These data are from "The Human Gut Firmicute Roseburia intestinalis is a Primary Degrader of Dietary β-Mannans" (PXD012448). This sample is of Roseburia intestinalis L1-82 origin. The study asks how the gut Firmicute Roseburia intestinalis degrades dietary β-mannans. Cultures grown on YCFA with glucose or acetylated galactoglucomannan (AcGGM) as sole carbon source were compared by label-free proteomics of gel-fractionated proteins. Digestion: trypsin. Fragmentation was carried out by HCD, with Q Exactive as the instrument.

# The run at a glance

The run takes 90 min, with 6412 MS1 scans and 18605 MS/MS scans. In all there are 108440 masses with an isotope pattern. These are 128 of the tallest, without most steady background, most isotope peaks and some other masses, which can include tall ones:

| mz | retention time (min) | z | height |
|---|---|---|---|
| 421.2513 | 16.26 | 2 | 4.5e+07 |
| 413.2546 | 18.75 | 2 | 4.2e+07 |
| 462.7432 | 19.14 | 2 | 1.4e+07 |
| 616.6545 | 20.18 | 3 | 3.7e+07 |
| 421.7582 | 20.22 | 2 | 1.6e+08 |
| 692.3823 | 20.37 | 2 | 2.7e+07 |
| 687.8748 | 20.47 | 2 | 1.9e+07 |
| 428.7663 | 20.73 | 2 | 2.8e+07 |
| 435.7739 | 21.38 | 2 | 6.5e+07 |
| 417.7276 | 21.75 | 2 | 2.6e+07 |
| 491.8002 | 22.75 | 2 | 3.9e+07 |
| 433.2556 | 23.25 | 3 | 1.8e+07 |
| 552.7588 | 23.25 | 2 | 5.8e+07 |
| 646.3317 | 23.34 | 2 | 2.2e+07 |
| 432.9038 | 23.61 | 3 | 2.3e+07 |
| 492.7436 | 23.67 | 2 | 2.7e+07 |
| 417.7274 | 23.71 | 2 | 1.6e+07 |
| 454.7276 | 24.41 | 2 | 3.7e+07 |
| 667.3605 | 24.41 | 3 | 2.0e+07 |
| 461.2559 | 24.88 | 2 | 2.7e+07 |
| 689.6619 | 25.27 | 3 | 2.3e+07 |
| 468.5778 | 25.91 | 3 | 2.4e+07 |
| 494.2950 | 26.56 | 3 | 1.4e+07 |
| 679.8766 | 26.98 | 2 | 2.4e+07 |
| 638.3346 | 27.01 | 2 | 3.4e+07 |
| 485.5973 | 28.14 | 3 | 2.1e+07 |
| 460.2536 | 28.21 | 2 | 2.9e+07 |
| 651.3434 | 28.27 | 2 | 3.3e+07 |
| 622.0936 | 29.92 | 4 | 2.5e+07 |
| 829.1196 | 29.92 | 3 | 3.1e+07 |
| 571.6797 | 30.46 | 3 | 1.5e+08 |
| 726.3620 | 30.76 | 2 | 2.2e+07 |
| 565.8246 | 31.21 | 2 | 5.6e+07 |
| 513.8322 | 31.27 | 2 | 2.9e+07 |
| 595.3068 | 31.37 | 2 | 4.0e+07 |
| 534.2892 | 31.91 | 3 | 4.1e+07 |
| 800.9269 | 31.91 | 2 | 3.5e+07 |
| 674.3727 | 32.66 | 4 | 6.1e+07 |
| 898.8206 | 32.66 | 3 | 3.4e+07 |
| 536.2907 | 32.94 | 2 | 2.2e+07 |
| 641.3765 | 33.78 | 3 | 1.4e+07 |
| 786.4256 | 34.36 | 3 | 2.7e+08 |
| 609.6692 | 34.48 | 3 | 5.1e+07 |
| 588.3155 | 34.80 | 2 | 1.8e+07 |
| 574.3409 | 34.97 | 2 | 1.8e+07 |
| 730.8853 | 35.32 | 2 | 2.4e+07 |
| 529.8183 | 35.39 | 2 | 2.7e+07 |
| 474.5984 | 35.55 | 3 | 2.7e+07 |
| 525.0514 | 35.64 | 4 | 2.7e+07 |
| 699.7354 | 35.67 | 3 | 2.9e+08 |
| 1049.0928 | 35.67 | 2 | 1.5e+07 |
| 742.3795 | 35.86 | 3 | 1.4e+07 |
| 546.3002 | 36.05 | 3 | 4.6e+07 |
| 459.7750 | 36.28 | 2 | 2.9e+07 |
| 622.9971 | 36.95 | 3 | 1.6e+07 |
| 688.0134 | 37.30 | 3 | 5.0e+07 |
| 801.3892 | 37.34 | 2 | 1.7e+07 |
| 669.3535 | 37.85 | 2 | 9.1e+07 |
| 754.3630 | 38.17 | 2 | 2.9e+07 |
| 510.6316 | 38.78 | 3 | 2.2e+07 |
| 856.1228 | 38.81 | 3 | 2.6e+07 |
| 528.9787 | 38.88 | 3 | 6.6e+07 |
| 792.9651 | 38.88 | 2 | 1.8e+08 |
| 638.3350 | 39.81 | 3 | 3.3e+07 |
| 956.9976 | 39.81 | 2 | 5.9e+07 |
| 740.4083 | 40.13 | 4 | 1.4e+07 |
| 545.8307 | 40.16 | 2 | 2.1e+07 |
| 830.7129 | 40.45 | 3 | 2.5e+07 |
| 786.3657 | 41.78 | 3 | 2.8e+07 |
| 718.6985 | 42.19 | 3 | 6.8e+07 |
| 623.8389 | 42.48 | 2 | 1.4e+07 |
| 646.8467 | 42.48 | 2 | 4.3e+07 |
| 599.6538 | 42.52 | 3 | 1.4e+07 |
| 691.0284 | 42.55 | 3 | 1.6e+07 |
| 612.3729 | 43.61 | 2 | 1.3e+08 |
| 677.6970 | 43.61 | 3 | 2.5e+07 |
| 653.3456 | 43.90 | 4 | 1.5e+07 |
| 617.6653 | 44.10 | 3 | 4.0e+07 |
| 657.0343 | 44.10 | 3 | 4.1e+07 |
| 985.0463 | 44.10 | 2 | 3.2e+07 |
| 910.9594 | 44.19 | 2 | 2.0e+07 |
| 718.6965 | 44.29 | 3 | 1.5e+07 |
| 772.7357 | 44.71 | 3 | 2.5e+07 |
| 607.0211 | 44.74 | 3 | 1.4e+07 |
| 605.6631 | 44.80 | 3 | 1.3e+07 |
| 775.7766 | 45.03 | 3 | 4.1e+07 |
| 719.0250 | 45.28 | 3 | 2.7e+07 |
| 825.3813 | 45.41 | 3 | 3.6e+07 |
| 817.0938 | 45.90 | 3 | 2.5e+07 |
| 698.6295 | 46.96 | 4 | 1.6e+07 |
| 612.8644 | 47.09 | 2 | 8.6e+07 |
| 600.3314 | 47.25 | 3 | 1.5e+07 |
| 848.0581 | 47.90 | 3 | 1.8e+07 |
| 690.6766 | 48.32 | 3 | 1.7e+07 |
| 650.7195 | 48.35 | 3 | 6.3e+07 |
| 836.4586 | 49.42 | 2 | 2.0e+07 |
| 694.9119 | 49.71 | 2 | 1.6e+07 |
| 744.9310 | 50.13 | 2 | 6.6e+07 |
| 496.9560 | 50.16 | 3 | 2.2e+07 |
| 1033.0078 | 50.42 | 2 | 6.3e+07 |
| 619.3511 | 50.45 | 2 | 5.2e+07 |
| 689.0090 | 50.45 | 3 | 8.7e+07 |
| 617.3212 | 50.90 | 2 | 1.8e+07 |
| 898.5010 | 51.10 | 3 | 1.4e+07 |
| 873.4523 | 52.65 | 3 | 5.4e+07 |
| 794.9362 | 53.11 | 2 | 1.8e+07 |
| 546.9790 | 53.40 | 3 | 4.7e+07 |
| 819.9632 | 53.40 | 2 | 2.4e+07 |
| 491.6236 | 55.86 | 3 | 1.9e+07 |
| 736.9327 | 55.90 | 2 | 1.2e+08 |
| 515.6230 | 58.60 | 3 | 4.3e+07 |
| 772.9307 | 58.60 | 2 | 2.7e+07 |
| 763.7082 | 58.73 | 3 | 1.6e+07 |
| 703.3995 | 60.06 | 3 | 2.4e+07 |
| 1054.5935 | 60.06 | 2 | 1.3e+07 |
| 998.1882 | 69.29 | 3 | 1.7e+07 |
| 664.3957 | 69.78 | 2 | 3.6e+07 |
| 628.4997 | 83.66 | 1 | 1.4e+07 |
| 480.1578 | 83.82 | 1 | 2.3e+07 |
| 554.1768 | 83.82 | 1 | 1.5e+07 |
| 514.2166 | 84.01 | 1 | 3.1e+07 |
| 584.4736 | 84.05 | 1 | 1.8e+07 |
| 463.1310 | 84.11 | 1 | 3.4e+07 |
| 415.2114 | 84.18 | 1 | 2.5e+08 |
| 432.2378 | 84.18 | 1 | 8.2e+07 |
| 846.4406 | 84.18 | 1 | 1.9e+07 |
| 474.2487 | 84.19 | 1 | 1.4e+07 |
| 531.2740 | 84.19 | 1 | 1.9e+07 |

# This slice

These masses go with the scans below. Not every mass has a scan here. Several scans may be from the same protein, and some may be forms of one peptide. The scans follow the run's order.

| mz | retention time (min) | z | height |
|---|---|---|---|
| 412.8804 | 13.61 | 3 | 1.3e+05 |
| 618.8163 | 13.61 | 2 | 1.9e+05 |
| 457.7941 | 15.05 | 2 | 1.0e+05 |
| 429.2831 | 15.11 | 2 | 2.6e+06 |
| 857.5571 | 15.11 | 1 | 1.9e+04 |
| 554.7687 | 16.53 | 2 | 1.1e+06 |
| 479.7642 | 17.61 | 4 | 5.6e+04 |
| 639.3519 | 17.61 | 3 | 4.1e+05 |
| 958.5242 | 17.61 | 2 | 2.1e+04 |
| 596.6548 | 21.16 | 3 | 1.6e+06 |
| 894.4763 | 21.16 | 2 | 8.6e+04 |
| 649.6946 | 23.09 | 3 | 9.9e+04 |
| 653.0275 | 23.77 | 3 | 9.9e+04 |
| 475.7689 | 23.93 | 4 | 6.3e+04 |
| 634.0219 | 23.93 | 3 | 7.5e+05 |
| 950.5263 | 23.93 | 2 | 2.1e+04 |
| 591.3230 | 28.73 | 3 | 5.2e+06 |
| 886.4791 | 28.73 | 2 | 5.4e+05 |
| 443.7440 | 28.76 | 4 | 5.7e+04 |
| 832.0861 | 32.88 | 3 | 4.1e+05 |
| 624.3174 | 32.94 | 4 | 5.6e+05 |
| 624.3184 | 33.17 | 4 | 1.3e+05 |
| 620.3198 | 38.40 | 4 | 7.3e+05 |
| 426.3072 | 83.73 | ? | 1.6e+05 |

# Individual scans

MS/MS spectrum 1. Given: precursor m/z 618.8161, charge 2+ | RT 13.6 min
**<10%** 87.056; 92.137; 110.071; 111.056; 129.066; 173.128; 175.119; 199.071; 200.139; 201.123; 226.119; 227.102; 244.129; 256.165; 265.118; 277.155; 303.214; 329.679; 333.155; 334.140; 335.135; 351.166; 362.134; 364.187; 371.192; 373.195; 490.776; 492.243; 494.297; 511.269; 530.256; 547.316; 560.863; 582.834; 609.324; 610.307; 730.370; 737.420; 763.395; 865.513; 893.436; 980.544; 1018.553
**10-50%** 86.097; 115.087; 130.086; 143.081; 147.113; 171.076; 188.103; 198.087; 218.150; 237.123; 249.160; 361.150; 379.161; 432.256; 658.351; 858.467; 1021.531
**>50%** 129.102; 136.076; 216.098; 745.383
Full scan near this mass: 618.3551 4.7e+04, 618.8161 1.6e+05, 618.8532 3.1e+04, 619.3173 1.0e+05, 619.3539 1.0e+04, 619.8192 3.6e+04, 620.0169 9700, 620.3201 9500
Candidate peptides: {"NTYLSPEERK": "firm"}
Protein: Pantothenate synthetase (panC, C7GCJ0)
What each peak is: 86.097 imm(L/I); 87.056 a(1); 129.102 y(1)-H2O; 130.086 y(1)-NH3; 136.076 imm(Y); 147.113 y(1); 173.128 LS-CO internal; 188.103 a(2); 198.087 b(2)-H2O; 199.071 b(2)-NH3; 201.123 LS internal; 216.098 b(2); 227.102 PE internal; 237.123 TY-CO internal; 249.160 YL-CO internal; 265.118 TY internal; 277.155 YL internal; 303.214 y(2); 329.679 y(5) 2+; 351.166 a(3); 361.150 b(3)-H2O; 362.134 b(3)-NH3; 364.187 y(6)-H2O 2+; 373.195 y(6) 2+; 379.161 b(3); 432.256 y(3); 492.243 b(4); 511.269 y(8) 2+; 610.307 p-NH3 2+; 658.351 y(5); 745.383 y(6); 858.467 y(7); 1021.531 y(8)
Looks chimeric with: AALDKKDYLAK (2+, m/z 618.36): 143.081 b(2); 218.150 y(2); 256.165 b(3); 371.192 b(4); 494.297 y(4); 609.324 y(5); 737.420 y(6); 865.513 y(7); 980.544 y(8); 1018.553 b(9)

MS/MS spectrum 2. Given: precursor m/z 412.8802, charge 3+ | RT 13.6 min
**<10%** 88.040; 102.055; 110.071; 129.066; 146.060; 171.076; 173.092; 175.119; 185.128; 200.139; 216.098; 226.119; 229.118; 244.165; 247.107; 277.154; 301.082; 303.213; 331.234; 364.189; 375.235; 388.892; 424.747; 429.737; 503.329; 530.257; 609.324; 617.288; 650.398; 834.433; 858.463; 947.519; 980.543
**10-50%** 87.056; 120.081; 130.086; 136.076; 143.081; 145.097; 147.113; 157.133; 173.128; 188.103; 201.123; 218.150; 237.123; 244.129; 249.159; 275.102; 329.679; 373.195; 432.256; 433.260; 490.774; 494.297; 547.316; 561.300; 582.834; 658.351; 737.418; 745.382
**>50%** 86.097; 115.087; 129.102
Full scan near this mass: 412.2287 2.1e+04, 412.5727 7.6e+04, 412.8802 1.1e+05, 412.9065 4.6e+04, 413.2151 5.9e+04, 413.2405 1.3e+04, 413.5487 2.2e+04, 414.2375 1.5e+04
Same neutral mass as scan 1, at another charge and at about the same time. Shared peaks include that scan's y(1), y(2), y(3), y(5), y(5) 2+, y(6), y(6) 2+ and y(7).
Candidate peptides: {"NTYLSPEERK": "firm"}
Protein: Pantothenate synthetase (panC, C7GCJ0)
What each peak is: 86.097 imm(L/I); 87.056 a(1); 102.055 imm(E); 129.102 y(1)-H2O; 130.086 y(1)-NH3; 136.076 imm(Y); 147.113 y(1); 188.103 a(2); 216.098 b(2); 303.213 y(2); 329.679 y(5) 2+; 364.189 y(6)-H2O 2+; 373.195 y(6) 2+; 429.737 y(7) 2+; 432.256 y(3); 561.300 y(4); 658.351 y(5); 745.382 y(6); 858.463 y(7)
Looks chimeric with: AALDKKDYLAK (3+, m/z 412.57): 143.081 b(2); 218.150 y(2); 331.234 y(3); 494.297 y(4); 609.324 y(5); 737.418 y(6); 980.543 y(8)

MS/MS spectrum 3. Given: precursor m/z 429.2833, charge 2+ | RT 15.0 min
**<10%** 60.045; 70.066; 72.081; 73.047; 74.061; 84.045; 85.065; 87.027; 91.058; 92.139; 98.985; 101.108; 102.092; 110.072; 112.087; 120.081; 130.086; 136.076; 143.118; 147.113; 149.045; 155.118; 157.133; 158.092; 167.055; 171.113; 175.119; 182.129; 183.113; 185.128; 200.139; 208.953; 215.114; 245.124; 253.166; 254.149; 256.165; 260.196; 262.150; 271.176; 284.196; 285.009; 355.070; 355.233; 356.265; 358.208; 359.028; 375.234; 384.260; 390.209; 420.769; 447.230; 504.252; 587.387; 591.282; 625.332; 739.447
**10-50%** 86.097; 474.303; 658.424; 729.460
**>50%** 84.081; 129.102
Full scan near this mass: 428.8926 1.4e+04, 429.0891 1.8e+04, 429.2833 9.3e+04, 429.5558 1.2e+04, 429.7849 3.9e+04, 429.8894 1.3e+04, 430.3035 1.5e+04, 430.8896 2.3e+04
Candidate peptides: {"KAALVLSR": "firm"}
Protein: Pantothenate synthetase (panC, C7GCJ0)
What each peak is: 60.045 imm(S); 72.081 imm(V); 84.081 imm(K-NH3); 86.097 imm(L/I); 101.108 a(1); 112.087 imm(R-NH3); 158.092 y(1)-NH3; 175.119 y(1); 182.129 b(2)-H2O; 183.113 b(2)-NH3; 200.139 b(2); 245.124 y(2)-NH3; 253.166 b(3)-H2O; 254.149 b(3)-NH3; 256.165 AAL internal; 262.150 y(2); 271.176 b(3); 284.196 ALV internal; 355.233 AALV internal; 356.265 a(4); 358.208 y(3)-NH3; 375.234 y(3); 384.260 b(4); 420.769 p-NH3 2+; 474.303 y(4); 587.387 y(5); 658.424 y(6); 729.460 y(7)

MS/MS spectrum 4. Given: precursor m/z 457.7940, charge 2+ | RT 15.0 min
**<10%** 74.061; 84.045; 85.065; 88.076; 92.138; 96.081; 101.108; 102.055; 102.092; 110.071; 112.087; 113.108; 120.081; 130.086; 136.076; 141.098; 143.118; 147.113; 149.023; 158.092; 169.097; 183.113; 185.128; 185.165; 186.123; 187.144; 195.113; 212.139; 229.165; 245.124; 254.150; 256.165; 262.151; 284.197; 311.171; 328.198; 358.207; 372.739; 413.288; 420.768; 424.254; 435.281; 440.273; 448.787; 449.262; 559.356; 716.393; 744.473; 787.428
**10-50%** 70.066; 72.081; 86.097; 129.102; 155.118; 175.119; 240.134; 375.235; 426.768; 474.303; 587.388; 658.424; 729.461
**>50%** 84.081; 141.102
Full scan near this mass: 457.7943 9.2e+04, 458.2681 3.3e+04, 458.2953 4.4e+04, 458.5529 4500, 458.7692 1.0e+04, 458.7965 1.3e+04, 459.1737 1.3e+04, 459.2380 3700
Against scan 3, the neutral mass is about 57.02 Da heavier. The peaks in common include scan 3's y(1), y(2), y(3), y(4), y(5), y(6) and y(7). Shifted by that mass: that scan's b(3) to 328.198.
Candidate peptides: {"[+57.0215]-KAALVLSR": "fair", "K[+57.0215]AALVLSR": "speculative"}
Protein: Pantothenate synthetase (panC, C7GCJ0)
What each peak is, assuming the first: 72.081 imm(V); 84.081 imm(K-NH3); 86.097 imm(L/I); 101.108 imm(K); 112.087 imm(R-NH3); 158.092 y(1)-NH3; 175.119 y(1); 186.123 b(1); 212.139 b(4)-H2O 2+; 229.165 a(2); 240.134 b(2)-NH3; 245.124 y(2)-NH3; 256.165 AAL internal; 262.151 y(2); 284.197 ALV internal; 311.171 b(3)-NH3; 328.198 b(3); 358.207 y(3)-NH3; 375.235 y(3); 424.254 b(4)-NH3; 448.787 p-H2O 2+; 474.303 y(4); 587.388 y(5); 658.424 y(6); 729.461 y(7)

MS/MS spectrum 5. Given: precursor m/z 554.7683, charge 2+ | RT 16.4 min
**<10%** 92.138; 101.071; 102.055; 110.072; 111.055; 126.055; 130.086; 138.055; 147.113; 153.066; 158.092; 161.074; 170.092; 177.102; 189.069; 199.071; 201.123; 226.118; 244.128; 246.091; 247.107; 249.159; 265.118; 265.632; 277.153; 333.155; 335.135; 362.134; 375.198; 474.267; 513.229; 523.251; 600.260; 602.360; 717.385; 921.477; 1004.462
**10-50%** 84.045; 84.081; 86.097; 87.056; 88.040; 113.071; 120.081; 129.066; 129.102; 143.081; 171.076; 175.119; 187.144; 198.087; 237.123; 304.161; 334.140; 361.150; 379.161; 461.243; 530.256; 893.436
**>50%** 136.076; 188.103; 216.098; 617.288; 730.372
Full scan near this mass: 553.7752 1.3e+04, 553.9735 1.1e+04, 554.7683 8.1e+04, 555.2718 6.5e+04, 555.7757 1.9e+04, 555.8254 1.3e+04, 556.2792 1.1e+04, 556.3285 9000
Relative to scan 1, this peptide measures about 128.10 Da lighter. Recurring here: that scan's b(2) and b(3). Shifted by that mass, divided by the ion's charge: scan 1's y(2) to 175.119 (y(1) here), y(3) to 304.161 (y(2) here), y(5) to 530.256 (y(4) here), y(5) 2+ to 265.632 (y(4) 2+ here), y(6) to 617.288 (y(5) here).
Candidate peptides: {"NTYLSPEER": "firm"}
Protein: Pantothenate synthetase (panC, C7GCJ0)
What each peak is: 84.045 imm(E-H2O); 86.097 imm(L/I); 87.056 a(1); 102.055 imm(E); 136.076 imm(Y); 158.092 y(1)-NH3; 175.119 y(1); 188.103 a(2); 198.087 b(2)-H2O; 199.071 b(2)-NH3; 201.123 LS internal; 216.098 b(2); 237.123 TY-CO internal; 247.107 TY-H2O internal; 249.159 YL-CO internal; 265.118 TY internal; 265.632 y(4) 2+; 277.153 YL internal; 304.161 y(2); 361.150 b(3)-H2O; 362.134 b(3)-NH3; 379.161 b(3); 513.229 y(4)-NH3; 530.256 y(4); 600.260 y(5)-NH3; 617.288 y(5); 730.372 y(6); 893.436 y(7)

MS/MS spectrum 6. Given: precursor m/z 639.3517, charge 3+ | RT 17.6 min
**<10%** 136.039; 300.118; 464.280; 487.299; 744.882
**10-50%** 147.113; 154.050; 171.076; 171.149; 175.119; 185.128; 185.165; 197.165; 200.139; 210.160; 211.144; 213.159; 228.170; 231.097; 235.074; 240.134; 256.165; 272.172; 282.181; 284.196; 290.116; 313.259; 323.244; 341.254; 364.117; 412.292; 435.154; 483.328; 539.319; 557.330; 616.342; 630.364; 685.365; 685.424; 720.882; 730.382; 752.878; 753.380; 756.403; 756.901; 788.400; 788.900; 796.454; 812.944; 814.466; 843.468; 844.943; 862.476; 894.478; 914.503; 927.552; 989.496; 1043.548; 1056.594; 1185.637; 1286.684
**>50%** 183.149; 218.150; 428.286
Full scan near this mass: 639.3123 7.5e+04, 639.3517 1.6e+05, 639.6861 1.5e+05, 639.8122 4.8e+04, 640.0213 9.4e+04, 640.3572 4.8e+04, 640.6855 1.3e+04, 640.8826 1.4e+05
Candidate peptides: {"KVIAAM[+15.9949]TEEIEKEPLAK": "firm"}
Protein: Pantothenate synthetase (panC, C7GCJ0)
What each peak is: 147.113 y(1); 185.128 IA internal; 185.165 VI-CO internal; 200.139 y(2)-H2O; 210.160 b(2)-H2O; 211.144 b(2)-NH3; 213.159 VI internal; 218.150 y(2); 228.170 b(2); 231.097 TE internal; 256.165 IAA internal; 282.181 PLA internal; 284.196 VIA internal; 290.116 AAM[+15.9949] internal; 313.259 a(3); 323.244 b(3)-H2O; 341.254 b(3); 412.292 b(4); 428.286 y(4); 464.280 y(8) 2+; 483.328 b(5); 539.319 y(5)-H2O; 557.330 y(5); 630.364 b(6); 685.424 y(6); 720.882 y(13)-CH4SO 2+; 744.882 b(13) 2+; 752.878 y(13) 2+; 753.380 y(13) 2+ iso1; 756.403 y(14)-CH4SO 2+; 756.901 y(14)-CH4SO 2+ iso1; 788.400 y(14) 2+; 788.900 y(14) 2+ iso1; 796.454 y(7)-H2O; 812.944 y(15)-CH4SO 2+; 814.466 y(7); 844.943 y(15) 2+; 862.476 y(16)-CH4SO 2+; 894.478 y(16) 2+; 927.552 y(8); 989.496 b(9); 1056.594 y(9); 1185.637 y(10); 1286.684 y(11)

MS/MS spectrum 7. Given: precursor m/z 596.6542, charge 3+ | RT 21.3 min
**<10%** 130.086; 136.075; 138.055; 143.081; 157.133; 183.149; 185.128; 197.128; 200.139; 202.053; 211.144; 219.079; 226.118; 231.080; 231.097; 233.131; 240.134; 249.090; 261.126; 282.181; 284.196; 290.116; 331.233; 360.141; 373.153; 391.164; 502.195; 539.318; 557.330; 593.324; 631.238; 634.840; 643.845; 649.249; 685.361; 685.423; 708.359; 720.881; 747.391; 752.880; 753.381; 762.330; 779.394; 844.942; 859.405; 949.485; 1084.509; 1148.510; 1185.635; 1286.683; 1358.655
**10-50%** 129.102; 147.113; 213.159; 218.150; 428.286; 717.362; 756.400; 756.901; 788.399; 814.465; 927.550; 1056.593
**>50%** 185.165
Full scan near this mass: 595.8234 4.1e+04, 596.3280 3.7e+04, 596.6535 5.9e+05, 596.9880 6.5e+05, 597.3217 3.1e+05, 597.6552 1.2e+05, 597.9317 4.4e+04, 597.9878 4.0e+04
Compared with scan 6, the neutral mass is about 128.09 Da lighter. Shared peaks include scan 6's y(7), y(8), y(9), y(10), y(11), y(13) 2+, y(14) 2+ and y(15) 2+. Moved by the same mass: that scan's b(3) to 213.159 (b(2) here), b(4) to 284.196 (b(3) here).
Candidate peptides: {"VIAAM[+15.9949]TEEIEKEPLAK": "firm"}
Protein: Pantothenate synthetase (panC, C7GCJ0)
What each peak is: 129.102 y(1)-H2O; 130.086 y(1)-NH3; 143.081 AA internal; 147.113 y(1); 157.133 IA-CO internal; 183.149 PL-CO internal; 185.128 IA internal; 185.165 a(2); 200.139 y(2)-H2O; 211.144 PL internal; 213.159 b(2); 218.150 y(2); 219.079 AM[+15.9949] internal; 231.080 M[+15.9949]T-H2O internal; 231.097 TE internal; 249.090 M[+15.9949]T internal; 282.181 PLA internal; 284.196 b(3); 290.116 AAM[+15.9949] internal; 331.233 y(3); 360.141 TEE internal; 391.164 AAM[+15.9949]T internal; 428.286 y(4); 539.318 y(5)-H2O; 557.330 y(5); 593.324 y(10) 2+; 634.840 y(11)-H2O 2+; 643.845 y(11) 2+; 685.361 y(12)-CH4SO 2+; 685.423 y(6); 708.359 y(12)-H2O 2+; 717.362 y(12) 2+; 720.881 y(13)-CH4SO 2+; 752.880 y(13) 2+; 753.381 y(13) 2+ iso1; 756.400 y(14)-CH4SO 2+; 756.901 y(14)-CH4SO 2+ iso1; 779.394 y(14)-H2O 2+; 788.399 y(14) 2+; 814.465 y(7); 844.942 y(15) 2+; 927.550 y(8); 1056.593 y(9); 1185.635 y(10); 1286.683 y(11)

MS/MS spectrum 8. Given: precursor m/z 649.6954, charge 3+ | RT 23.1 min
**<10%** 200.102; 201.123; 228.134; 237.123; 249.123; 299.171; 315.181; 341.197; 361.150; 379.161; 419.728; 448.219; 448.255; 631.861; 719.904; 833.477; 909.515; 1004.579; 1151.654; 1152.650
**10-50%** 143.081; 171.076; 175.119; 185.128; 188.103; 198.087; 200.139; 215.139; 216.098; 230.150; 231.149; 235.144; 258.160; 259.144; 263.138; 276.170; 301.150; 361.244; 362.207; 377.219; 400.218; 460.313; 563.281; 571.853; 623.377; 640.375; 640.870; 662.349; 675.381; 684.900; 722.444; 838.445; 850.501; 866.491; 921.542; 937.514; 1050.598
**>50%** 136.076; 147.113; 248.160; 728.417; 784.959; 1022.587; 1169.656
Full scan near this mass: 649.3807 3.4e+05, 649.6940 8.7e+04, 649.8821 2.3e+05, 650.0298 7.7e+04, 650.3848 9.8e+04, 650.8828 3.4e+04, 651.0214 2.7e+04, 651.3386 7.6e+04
Against scan 2, this peptide measures about 710.45 Da heavier. Recurring here: that scan's b(2). Shifted by that mass, divided by the ion's charge: that scan's y(5) 2+ to 684.900 (y(12) 2+ here), y(6) 2+ to 728.417 (y(13) 2+ here), y(7) 2+ to 784.959 (y(14) 2+ here).
Candidate peptides: {"NTYLSPEERKAALVLSR": "good"}
Protein: Pantothenate synthetase (panC, C7GCJ0)
What each peak is: 136.076 imm(Y); 175.119 y(1); 188.103 a(2); 198.087 b(2)-H2O; 216.098 b(2); 361.150 b(3)-H2O; 379.161 b(3); 571.853 y(10) 2+; 684.900 y(12) 2+; 719.904 y(13)-NH3 2+; 728.417 y(13) 2+; 784.959 y(14) 2+; 866.491 y(15) 2+
Looks chimeric with: KFTAQVYVLTK (2+, m/z 649.38): 147.113 y(1); 248.160 y(2); 276.170 b(2); 361.244 y(3); 377.219 b(3); 448.255 b(4); 460.313 y(4); 623.377 y(5); 675.381 b(6); 722.444 y(6); 838.445 b(7); 850.501 y(7); 921.542 y(8); 937.514 b(8); 1022.587 y(9); 1050.598 b(9); 1169.656 y(10)

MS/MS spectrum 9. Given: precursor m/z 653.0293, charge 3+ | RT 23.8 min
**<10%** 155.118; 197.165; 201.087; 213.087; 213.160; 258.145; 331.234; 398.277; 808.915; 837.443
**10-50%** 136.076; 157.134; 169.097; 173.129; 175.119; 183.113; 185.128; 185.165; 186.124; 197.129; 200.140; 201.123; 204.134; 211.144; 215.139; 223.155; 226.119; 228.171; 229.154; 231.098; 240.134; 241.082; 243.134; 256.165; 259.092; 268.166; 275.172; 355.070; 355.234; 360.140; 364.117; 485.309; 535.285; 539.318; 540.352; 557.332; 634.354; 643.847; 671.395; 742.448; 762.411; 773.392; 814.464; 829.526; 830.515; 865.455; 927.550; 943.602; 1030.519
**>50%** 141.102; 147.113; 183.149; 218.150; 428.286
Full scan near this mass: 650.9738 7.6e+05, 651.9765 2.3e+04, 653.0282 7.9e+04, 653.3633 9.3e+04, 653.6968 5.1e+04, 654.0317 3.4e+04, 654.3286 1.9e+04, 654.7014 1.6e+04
Candidate peptides: {"K[+57.0215]VIAAMTEEIEKEPLAK": "speculative", "[+57.0215]-KVIAAMTEEIEKEPLAK": "speculative"}
Protein: Pantothenate synthetase (panC, C7GCJ0), if the peptide is right
What each peak is, assuming the first: 147.113 y(1); 200.140 y(2)-H2O; 201.123 y(2)-NH3; 218.150 y(2); 256.165 IAA internal; 268.166 b(2)-NH3; 331.234 y(3); 355.234 VIAA internal; 360.140 TEE internal; 398.277 b(3); 428.286 y(4); 539.318 y(5)-H2O; 540.352 b(5); 557.332 y(5); 643.847 y(11) 2+; 671.395 b(6); 814.464 y(7); 927.550 y(8); 1030.519 b(9)

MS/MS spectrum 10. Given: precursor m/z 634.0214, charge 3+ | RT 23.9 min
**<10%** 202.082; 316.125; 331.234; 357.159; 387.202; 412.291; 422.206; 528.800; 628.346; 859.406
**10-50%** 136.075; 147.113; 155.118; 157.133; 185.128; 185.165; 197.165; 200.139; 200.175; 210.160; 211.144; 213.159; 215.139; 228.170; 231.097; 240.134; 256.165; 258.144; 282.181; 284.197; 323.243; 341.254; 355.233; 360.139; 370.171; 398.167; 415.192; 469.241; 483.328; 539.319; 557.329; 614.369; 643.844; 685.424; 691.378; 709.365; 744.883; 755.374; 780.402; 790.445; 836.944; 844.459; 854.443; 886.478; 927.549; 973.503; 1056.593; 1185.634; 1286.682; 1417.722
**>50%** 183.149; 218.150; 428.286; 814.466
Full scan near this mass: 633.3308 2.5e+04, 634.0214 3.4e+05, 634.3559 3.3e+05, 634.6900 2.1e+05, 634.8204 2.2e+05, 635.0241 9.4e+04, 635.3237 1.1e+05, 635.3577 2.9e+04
Compared with scan 6, this peptide measures about 15.99 Da lighter. Shared peaks include that scan's y(4), y(5), y(6), y(7), y(8), y(9), y(10) and y(11). Moved by the same mass, divided by the ion's charge: that scan's b(6) to 614.369, b(9) to 973.503, y(13) 2+ to 744.883, y(14) 2+ to 780.402, y(15) 2+ to 836.944.
Candidate peptides: {"KVIAAMTEEIEKEPLAK": "firm"}
Protein: Pantothenate synthetase (panC, C7GCJ0)
What each peak is: 147.113 y(1); 157.133 IA-CO internal; 185.128 IA internal; 185.165 VI-CO internal; 200.139 y(2)-H2O; 200.175 a(2); 210.160 b(2)-H2O; 211.144 b(2)-NH3; 213.159 VI internal; 218.150 y(2); 228.170 b(2); 231.097 TE internal; 240.134 EK-H2O internal; 256.165 IAA internal; 258.144 EK internal; 282.181 PLA internal; 284.197 VIA internal; 323.243 b(3)-H2O; 331.234 y(3); 341.254 b(3); 355.233 VIAA internal; 360.139 TEE internal; 412.291 b(4); 428.286 y(4); 483.328 b(5); 528.800 y(9) 2+; 539.319 y(5)-H2O; 557.329 y(5); 614.369 b(6); 628.346 p-NH3 3+; 643.844 y(11) 2+; 685.424 y(6); 709.365 y(12) 2+; 744.883 y(13) 2+; 780.402 y(14) 2+; 814.466 y(7); 836.944 y(15) 2+; 844.459 b(8); 886.478 y(16) 2+; 927.549 y(8); 973.503 b(9); 1056.593 y(9); 1185.634 y(10); 1286.682 y(11); 1417.722 y(12)
Looks chimeric with: GGSNVVGYLM[+15.9949]QK (2+, m/z 634.82): 202.082 b(3); 316.125 b(4); 415.192 b(5); 422.206 y(3); 755.374 y(6); 854.443 y(7)

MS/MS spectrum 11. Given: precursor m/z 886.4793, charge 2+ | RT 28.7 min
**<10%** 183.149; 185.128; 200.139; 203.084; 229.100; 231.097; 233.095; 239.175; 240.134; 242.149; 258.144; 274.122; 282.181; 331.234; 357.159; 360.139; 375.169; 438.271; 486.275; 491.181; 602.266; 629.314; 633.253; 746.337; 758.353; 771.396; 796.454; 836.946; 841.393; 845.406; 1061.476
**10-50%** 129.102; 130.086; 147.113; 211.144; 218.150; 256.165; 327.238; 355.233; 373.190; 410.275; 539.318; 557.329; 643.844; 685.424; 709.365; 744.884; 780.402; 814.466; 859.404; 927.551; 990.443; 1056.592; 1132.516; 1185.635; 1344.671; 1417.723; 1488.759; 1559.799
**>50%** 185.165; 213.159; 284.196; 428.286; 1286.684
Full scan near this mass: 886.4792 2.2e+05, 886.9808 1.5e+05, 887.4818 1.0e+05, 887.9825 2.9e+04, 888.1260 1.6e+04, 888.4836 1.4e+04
Relative to scan 7, this peptide measures about 16.00 Da lighter. Shared peaks include that scan's y(5), y(6), y(7), y(8), y(9), y(10), y(11) and y(11) 2+. Shifted by that mass, divided by the ion's charge: that scan's y(12) 2+ to 709.365, y(13) 2+ to 744.884, y(14) 2+ to 780.402, y(15) 2+ to 836.946.
Candidate peptides: {"VIAAMTEEIEKEPLAK": "firm"}
Protein: Pantothenate synthetase (panC, C7GCJ0)
What each peak is: 129.102 y(1)-H2O; 130.086 y(1)-NH3; 147.113 y(1); 183.149 PL-CO internal; 185.128 IA internal; 185.165 a(2); 200.139 y(2)-H2O; 203.084 AM internal; 211.144 PL internal; 213.159 b(2); 218.150 y(2); 231.097 TE internal; 233.095 MT internal; 240.134 EK-H2O internal; 256.165 IAA internal; 258.144 EK internal; 274.122 AAM internal; 282.181 PLA internal; 284.196 b(3); 327.238 a(4); 331.234 y(3); 355.233 b(4); 360.139 TEE internal; 375.169 AAMT internal; 410.275 y(4)-H2O; 428.286 y(4); 486.275 b(5); 491.181 MTEE internal; 539.318 y(5)-H2O; 557.329 y(5); 643.844 y(11) 2+; 685.424 y(6); 709.365 y(12) 2+; 744.884 y(13) 2+; 771.396 y(14)-H2O 2+; 780.402 y(14) 2+; 796.454 y(7)-H2O; 814.466 y(7); 836.946 y(15) 2+; 845.406 b(8); 927.551 y(8); 1056.592 y(9); 1185.635 y(10); 1286.684 y(11); 1344.671 b(12); 1417.723 y(12); 1488.759 y(13); 1559.799 y(14)

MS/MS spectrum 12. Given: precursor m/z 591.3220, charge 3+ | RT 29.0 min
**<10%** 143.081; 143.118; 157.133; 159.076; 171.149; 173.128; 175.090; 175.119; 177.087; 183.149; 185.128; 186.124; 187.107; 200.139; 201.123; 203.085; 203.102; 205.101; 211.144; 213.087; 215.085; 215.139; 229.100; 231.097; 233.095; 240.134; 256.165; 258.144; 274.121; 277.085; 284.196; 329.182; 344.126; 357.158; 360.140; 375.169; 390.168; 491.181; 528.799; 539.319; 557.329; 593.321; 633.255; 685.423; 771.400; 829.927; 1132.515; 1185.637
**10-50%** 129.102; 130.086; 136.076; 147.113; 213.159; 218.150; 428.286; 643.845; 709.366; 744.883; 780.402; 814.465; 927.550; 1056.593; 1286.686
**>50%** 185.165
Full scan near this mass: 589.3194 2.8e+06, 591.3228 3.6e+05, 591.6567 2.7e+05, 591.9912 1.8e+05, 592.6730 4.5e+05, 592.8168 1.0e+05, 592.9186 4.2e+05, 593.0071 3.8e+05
Same neutral mass as scan 11, at another charge and at about the same time. Shared peaks include that scan's y(8), y(9), y(10), y(11), y(11) 2+, y(12) 2+, y(13) 2+ and y(14) 2+.
Candidate peptides: {"VIAAMTEEIEKEPLAK": "firm"}
Protein: Pantothenate synthetase (panC, C7GCJ0)
What each peak is: 129.102 y(1)-H2O; 130.086 y(1)-NH3; 143.081 AA internal; 147.113 y(1); 157.133 IA-CO internal; 175.090 AM-CO internal; 183.149 PL-CO internal; 185.128 IA internal; 185.165 a(2); 200.139 y(2)-H2O; 201.123 y(2)-NH3; 203.085 AM internal; 203.102 TE-CO internal; 205.101 MT-CO internal; 211.144 PL internal; 213.087 TE-H2O internal; 213.159 b(2); 215.085 MT-H2O internal; 218.150 y(2); 231.097 TE internal; 233.095 MT internal; 240.134 EK-H2O internal; 256.165 IAA internal; 258.144 EK internal; 274.121 AAM internal; 284.196 b(3); 360.140 TEE internal; 375.169 AAMT internal; 428.286 y(4); 491.181 MTEE internal; 528.799 y(9) 2+; 539.319 y(5)-H2O; 557.329 y(5); 593.321 y(10) 2+; 643.845 y(11) 2+; 685.423 y(6); 709.366 y(12) 2+; 744.883 y(13) 2+; 771.400 y(14)-H2O 2+; 780.402 y(14) 2+; 814.465 y(7); 927.550 y(8); 1056.593 y(9); 1185.637 y(10); 1286.686 y(11)

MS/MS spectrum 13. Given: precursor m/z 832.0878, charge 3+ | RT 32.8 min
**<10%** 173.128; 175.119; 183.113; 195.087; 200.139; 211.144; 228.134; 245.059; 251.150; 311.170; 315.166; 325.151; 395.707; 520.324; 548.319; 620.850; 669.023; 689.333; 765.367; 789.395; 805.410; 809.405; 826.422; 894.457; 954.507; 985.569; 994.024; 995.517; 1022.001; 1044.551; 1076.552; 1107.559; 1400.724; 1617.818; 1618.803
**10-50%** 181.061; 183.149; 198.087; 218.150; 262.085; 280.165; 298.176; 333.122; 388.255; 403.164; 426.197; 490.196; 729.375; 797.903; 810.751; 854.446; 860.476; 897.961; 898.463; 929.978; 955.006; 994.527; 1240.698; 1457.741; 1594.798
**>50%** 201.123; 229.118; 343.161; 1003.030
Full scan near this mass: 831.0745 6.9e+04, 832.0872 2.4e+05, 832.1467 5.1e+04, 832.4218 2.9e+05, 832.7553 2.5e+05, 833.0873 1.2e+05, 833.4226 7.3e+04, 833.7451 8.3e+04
Candidate peptides: {"DLNM[+15.9949]PLSIHGC[+57.0215]PIIREEDGLAK": "firm"}
Protein: Pantothenate synthetase (panC, C7GCJ0)
What each peak is: 183.149 PL-CO internal; 195.087 HG internal; 200.139 y(2)-H2O; 201.123 a(2); 211.144 PL internal; 218.150 y(2); 228.134 LN internal; 229.118 b(2); 251.150 IH internal; 262.085 NM[+15.9949] internal; 280.165 PLS-H2O internal; 298.176 PLS internal; 315.166 a(3); 325.151 b(3)-H2O; 343.161 b(3); 388.255 y(4); 426.197 b(4)-CH4SO; 490.196 b(4); 548.319 PLSIH internal; 620.850 y(11) 2+; 729.375 y(13) 2+; 789.395 b(14) 2+; 797.903 y(14) 2+; 810.751 p-CH4SO 3+; 854.446 y(15) 2+; 897.961 y(16) 2+; 898.463 y(16) 2+ iso1; 954.507 y(17) 2+; 955.006 y(17) 2+ iso1; 994.024 y(18)-H2O 2+; 994.527 y(18)-H2O 2+ iso1; 1003.030 y(18) 2+; 1044.551 y(19)-CH4SO 2+; 1076.552 y(19) 2+; 1240.698 y(11); 1400.724 y(12); 1457.741 y(13); 1594.798 y(14)

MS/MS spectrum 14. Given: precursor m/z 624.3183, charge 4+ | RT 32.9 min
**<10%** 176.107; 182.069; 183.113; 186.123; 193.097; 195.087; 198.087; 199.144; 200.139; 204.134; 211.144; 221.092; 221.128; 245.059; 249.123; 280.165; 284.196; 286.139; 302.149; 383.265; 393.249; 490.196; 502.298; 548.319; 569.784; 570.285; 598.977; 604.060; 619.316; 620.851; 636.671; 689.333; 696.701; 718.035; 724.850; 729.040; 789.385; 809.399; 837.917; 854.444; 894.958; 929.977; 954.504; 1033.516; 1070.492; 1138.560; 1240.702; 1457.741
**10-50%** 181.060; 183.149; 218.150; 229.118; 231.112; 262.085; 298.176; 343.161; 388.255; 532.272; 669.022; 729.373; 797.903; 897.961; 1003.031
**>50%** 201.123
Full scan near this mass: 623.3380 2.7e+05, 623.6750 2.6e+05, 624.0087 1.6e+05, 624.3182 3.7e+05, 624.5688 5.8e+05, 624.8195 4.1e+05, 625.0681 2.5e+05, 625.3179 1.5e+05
The same neutral mass as scan 13, at another charge and at about the same time. Shared peaks include that scan's y(11) 2+, y(13), y(13) 2+, y(14) 2+, y(15) 2+, y(16) 2+, y(17) 2+ and y(18) 2+.
Candidate peptides: {"DLNM[+15.9949]PLSIHGC[+57.0215]PIIREEDGLAK": "firm"}
Protein: Pantothenate synthetase (panC, C7GCJ0)
What each peak is: 183.149 PL-CO internal; 195.087 HG internal; 200.139 y(2)-H2O; 201.123 a(2); 211.144 PL internal; 218.150 y(2); 229.118 b(2); 262.085 NM[+15.9949] internal; 280.165 PLS-H2O internal; 286.139 DGL internal; 298.176 PLS internal; 343.161 b(3); 388.255 y(4); 490.196 b(4); 532.272 y(14) 3+; 548.319 PLSIH internal; 598.977 y(16) 3+; 620.851 y(11) 2+; 636.671 y(17) 3+; 669.022 y(18) 3+; 718.035 y(19) 3+; 729.373 y(13) 2+; 797.903 y(14) 2+; 854.444 y(15) 2+; 897.961 y(16) 2+; 954.504 y(17) 2+; 1003.031 y(18) 2+; 1457.741 y(13)

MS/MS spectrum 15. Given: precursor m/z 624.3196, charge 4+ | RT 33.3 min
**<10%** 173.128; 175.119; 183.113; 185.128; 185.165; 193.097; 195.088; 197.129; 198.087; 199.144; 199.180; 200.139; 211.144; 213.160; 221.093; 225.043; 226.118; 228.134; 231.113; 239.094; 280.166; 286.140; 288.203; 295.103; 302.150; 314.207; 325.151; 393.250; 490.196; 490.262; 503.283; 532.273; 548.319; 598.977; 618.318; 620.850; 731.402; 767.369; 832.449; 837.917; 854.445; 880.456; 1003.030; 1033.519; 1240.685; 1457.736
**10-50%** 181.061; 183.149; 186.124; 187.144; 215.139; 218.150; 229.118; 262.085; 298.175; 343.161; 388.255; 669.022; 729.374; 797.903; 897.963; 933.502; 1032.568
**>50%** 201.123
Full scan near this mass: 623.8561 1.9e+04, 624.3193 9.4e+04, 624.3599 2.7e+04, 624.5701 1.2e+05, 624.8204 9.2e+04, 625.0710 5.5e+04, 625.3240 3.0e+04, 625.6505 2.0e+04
The same precursor as scan 14 and at about the same time. The peaks in common include scan 14's y(13) 2+, y(14) 2+, y(14) 3+, y(15) 2+, y(16) 2+, y(16) 3+, y(18) 2+ and y(18) 3+.
Candidate peptides: {"DLNM[+15.9949]PLSIHGC[+57.0215]PIIREEDGLAK": "firm"}
Protein: Pantothenate synthetase (panC, C7GCJ0)
What each peak is: 183.149 PL-CO internal; 185.128 LA internal; 195.088 HG internal; 200.139 y(2)-H2O; 201.123 a(2); 211.144 PL internal; 218.150 y(2); 228.134 LN internal; 229.118 b(2); 262.085 NM[+15.9949] internal; 280.166 PLS-H2O internal; 286.140 DGL internal; 298.175 PLS internal; 314.207 y(3)-NH3; 325.151 b(3)-H2O; 343.161 b(3); 388.255 y(4); 490.196 b(4); 503.283 y(5); 532.273 y(14) 3+; 548.319 PLSIH internal; 598.977 y(16) 3+; 620.850 y(11) 2+; 669.022 y(18) 3+; 729.374 y(13) 2+; 797.903 y(14) 2+; 854.445 y(15) 2+; 897.963 y(16) 2+; 1003.030 y(18) 2+; 1240.685 y(11); 1457.736 y(13)

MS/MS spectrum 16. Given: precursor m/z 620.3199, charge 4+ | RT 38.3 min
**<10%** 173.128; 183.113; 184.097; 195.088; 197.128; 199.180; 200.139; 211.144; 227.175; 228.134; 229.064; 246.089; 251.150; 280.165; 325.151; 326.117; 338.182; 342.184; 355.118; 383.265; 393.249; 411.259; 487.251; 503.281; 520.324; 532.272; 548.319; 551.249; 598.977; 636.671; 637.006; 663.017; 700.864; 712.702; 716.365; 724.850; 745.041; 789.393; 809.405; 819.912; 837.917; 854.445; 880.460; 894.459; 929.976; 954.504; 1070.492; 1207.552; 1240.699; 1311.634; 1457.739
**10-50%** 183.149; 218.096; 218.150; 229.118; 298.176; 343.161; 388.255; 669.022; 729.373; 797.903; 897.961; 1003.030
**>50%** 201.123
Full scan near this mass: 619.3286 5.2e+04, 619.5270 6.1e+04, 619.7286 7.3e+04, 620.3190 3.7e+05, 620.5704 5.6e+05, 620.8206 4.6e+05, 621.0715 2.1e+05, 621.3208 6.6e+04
Against scan 13, the neutral mass is about 15.99 Da lighter. Shared peaks include scan 13's y(11), y(13), y(13) 2+, y(14) 2+, y(15) 2+, y(16) 2+, y(17) 2+ and y(18) 2+.
Candidate peptides: {"DLNMPLSIHGC[+57.0215]PIIREEDGLAK": "firm"}
Protein: Pantothenate synthetase (panC, C7GCJ0)
What each peak is: 183.149 PL-CO internal; 195.088 HG internal; 199.180 II-CO internal; 200.139 y(2)-H2O; 201.123 a(2); 211.144 PL internal; 218.096 NM-CO internal; 218.150 y(2); 227.175 II internal; 228.134 LN internal; 229.118 b(2); 246.089 NM internal; 251.150 IH internal; 280.165 PLS-H2O internal; 298.176 PLS internal; 325.151 b(3)-H2O; 338.182 SIH internal; 342.184 MPL internal; 343.161 b(3); 355.118 HGC[+57.0215] internal; 388.255 y(4); 411.259 PLSI internal; 503.281 y(5); 532.272 y(14) 3+; 548.319 PLSIH internal; 598.977 y(16) 3+; 636.671 y(17) 3+; 637.006 y(17) 3+ iso1; 669.022 y(18) 3+; 700.864 y(12) 2+; 712.702 y(19) 3+; 724.850 b(13) 2+; 729.373 y(13) 2+; 789.393 y(14)-NH3 2+; 797.903 y(14) 2+; 854.445 y(15) 2+; 897.961 y(16) 2+; 954.504 y(17) 2+; 1003.030 y(18) 2+; 1240.699 y(11); 1457.739 y(13)

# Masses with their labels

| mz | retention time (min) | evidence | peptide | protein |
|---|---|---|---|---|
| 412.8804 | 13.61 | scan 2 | NTYLSPEERK | panC |
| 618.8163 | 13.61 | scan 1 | NTYLSPEERK | panC |
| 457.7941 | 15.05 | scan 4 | [+57.0215]-KAALVLSR (site uncertain) | panC |
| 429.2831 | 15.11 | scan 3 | KAALVLSR | panC |
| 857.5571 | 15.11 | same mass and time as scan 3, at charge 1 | KAALVLSR | panC |
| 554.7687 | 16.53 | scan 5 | NTYLSPEER | panC |
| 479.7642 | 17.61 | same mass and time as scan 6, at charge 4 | KVIAAM[+15.9949]TEEIEKEPLAK | panC |
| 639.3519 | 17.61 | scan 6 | KVIAAM[+15.9949]TEEIEKEPLAK | panC |
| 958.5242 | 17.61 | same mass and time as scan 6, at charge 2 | KVIAAM[+15.9949]TEEIEKEPLAK | panC |
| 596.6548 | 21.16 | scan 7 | VIAAM[+15.9949]TEEIEKEPLAK | panC |
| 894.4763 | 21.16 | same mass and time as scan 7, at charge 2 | VIAAM[+15.9949]TEEIEKEPLAK | panC |
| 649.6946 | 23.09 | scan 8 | NTYLSPEERKAALVLSR | panC |
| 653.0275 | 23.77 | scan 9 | K[+57.0215]VIAAMTEEIEKEPLAK (only a guess) | panC, if the peptide is right |
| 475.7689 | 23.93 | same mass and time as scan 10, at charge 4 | KVIAAMTEEIEKEPLAK | panC |
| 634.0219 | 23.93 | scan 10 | KVIAAMTEEIEKEPLAK | panC |
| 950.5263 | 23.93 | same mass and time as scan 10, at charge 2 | KVIAAMTEEIEKEPLAK | panC |
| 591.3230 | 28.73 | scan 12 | VIAAMTEEIEKEPLAK | panC |
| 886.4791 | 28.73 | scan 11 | VIAAMTEEIEKEPLAK | panC |
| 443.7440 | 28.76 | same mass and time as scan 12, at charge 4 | VIAAMTEEIEKEPLAK | panC |
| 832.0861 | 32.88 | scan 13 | DLNM[+15.9949]PLSIHGC[+57.0215]PIIREEDGLAK | panC |
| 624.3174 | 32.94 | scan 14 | DLNM[+15.9949]PLSIHGC[+57.0215]PIIREEDGLAK | panC |
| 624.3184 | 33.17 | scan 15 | DLNM[+15.9949]PLSIHGC[+57.0215]PIIREEDGLAK | panC |
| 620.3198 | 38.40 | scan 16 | DLNMPLSIHGC[+57.0215]PIIREEDGLAK | panC |
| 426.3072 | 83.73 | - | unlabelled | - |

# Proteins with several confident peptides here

- Scans 1, 2, 3, 4, 5, 6, 7, 8, 10, 11, 12, 13, 14, 15 and 16: 7 peptides of Pantothenate synthetase (panC, C7GCJ0). These scans cover residues 163-184, 188-204 and 222-238 of its 281 residues. Scan 9 may belong here too.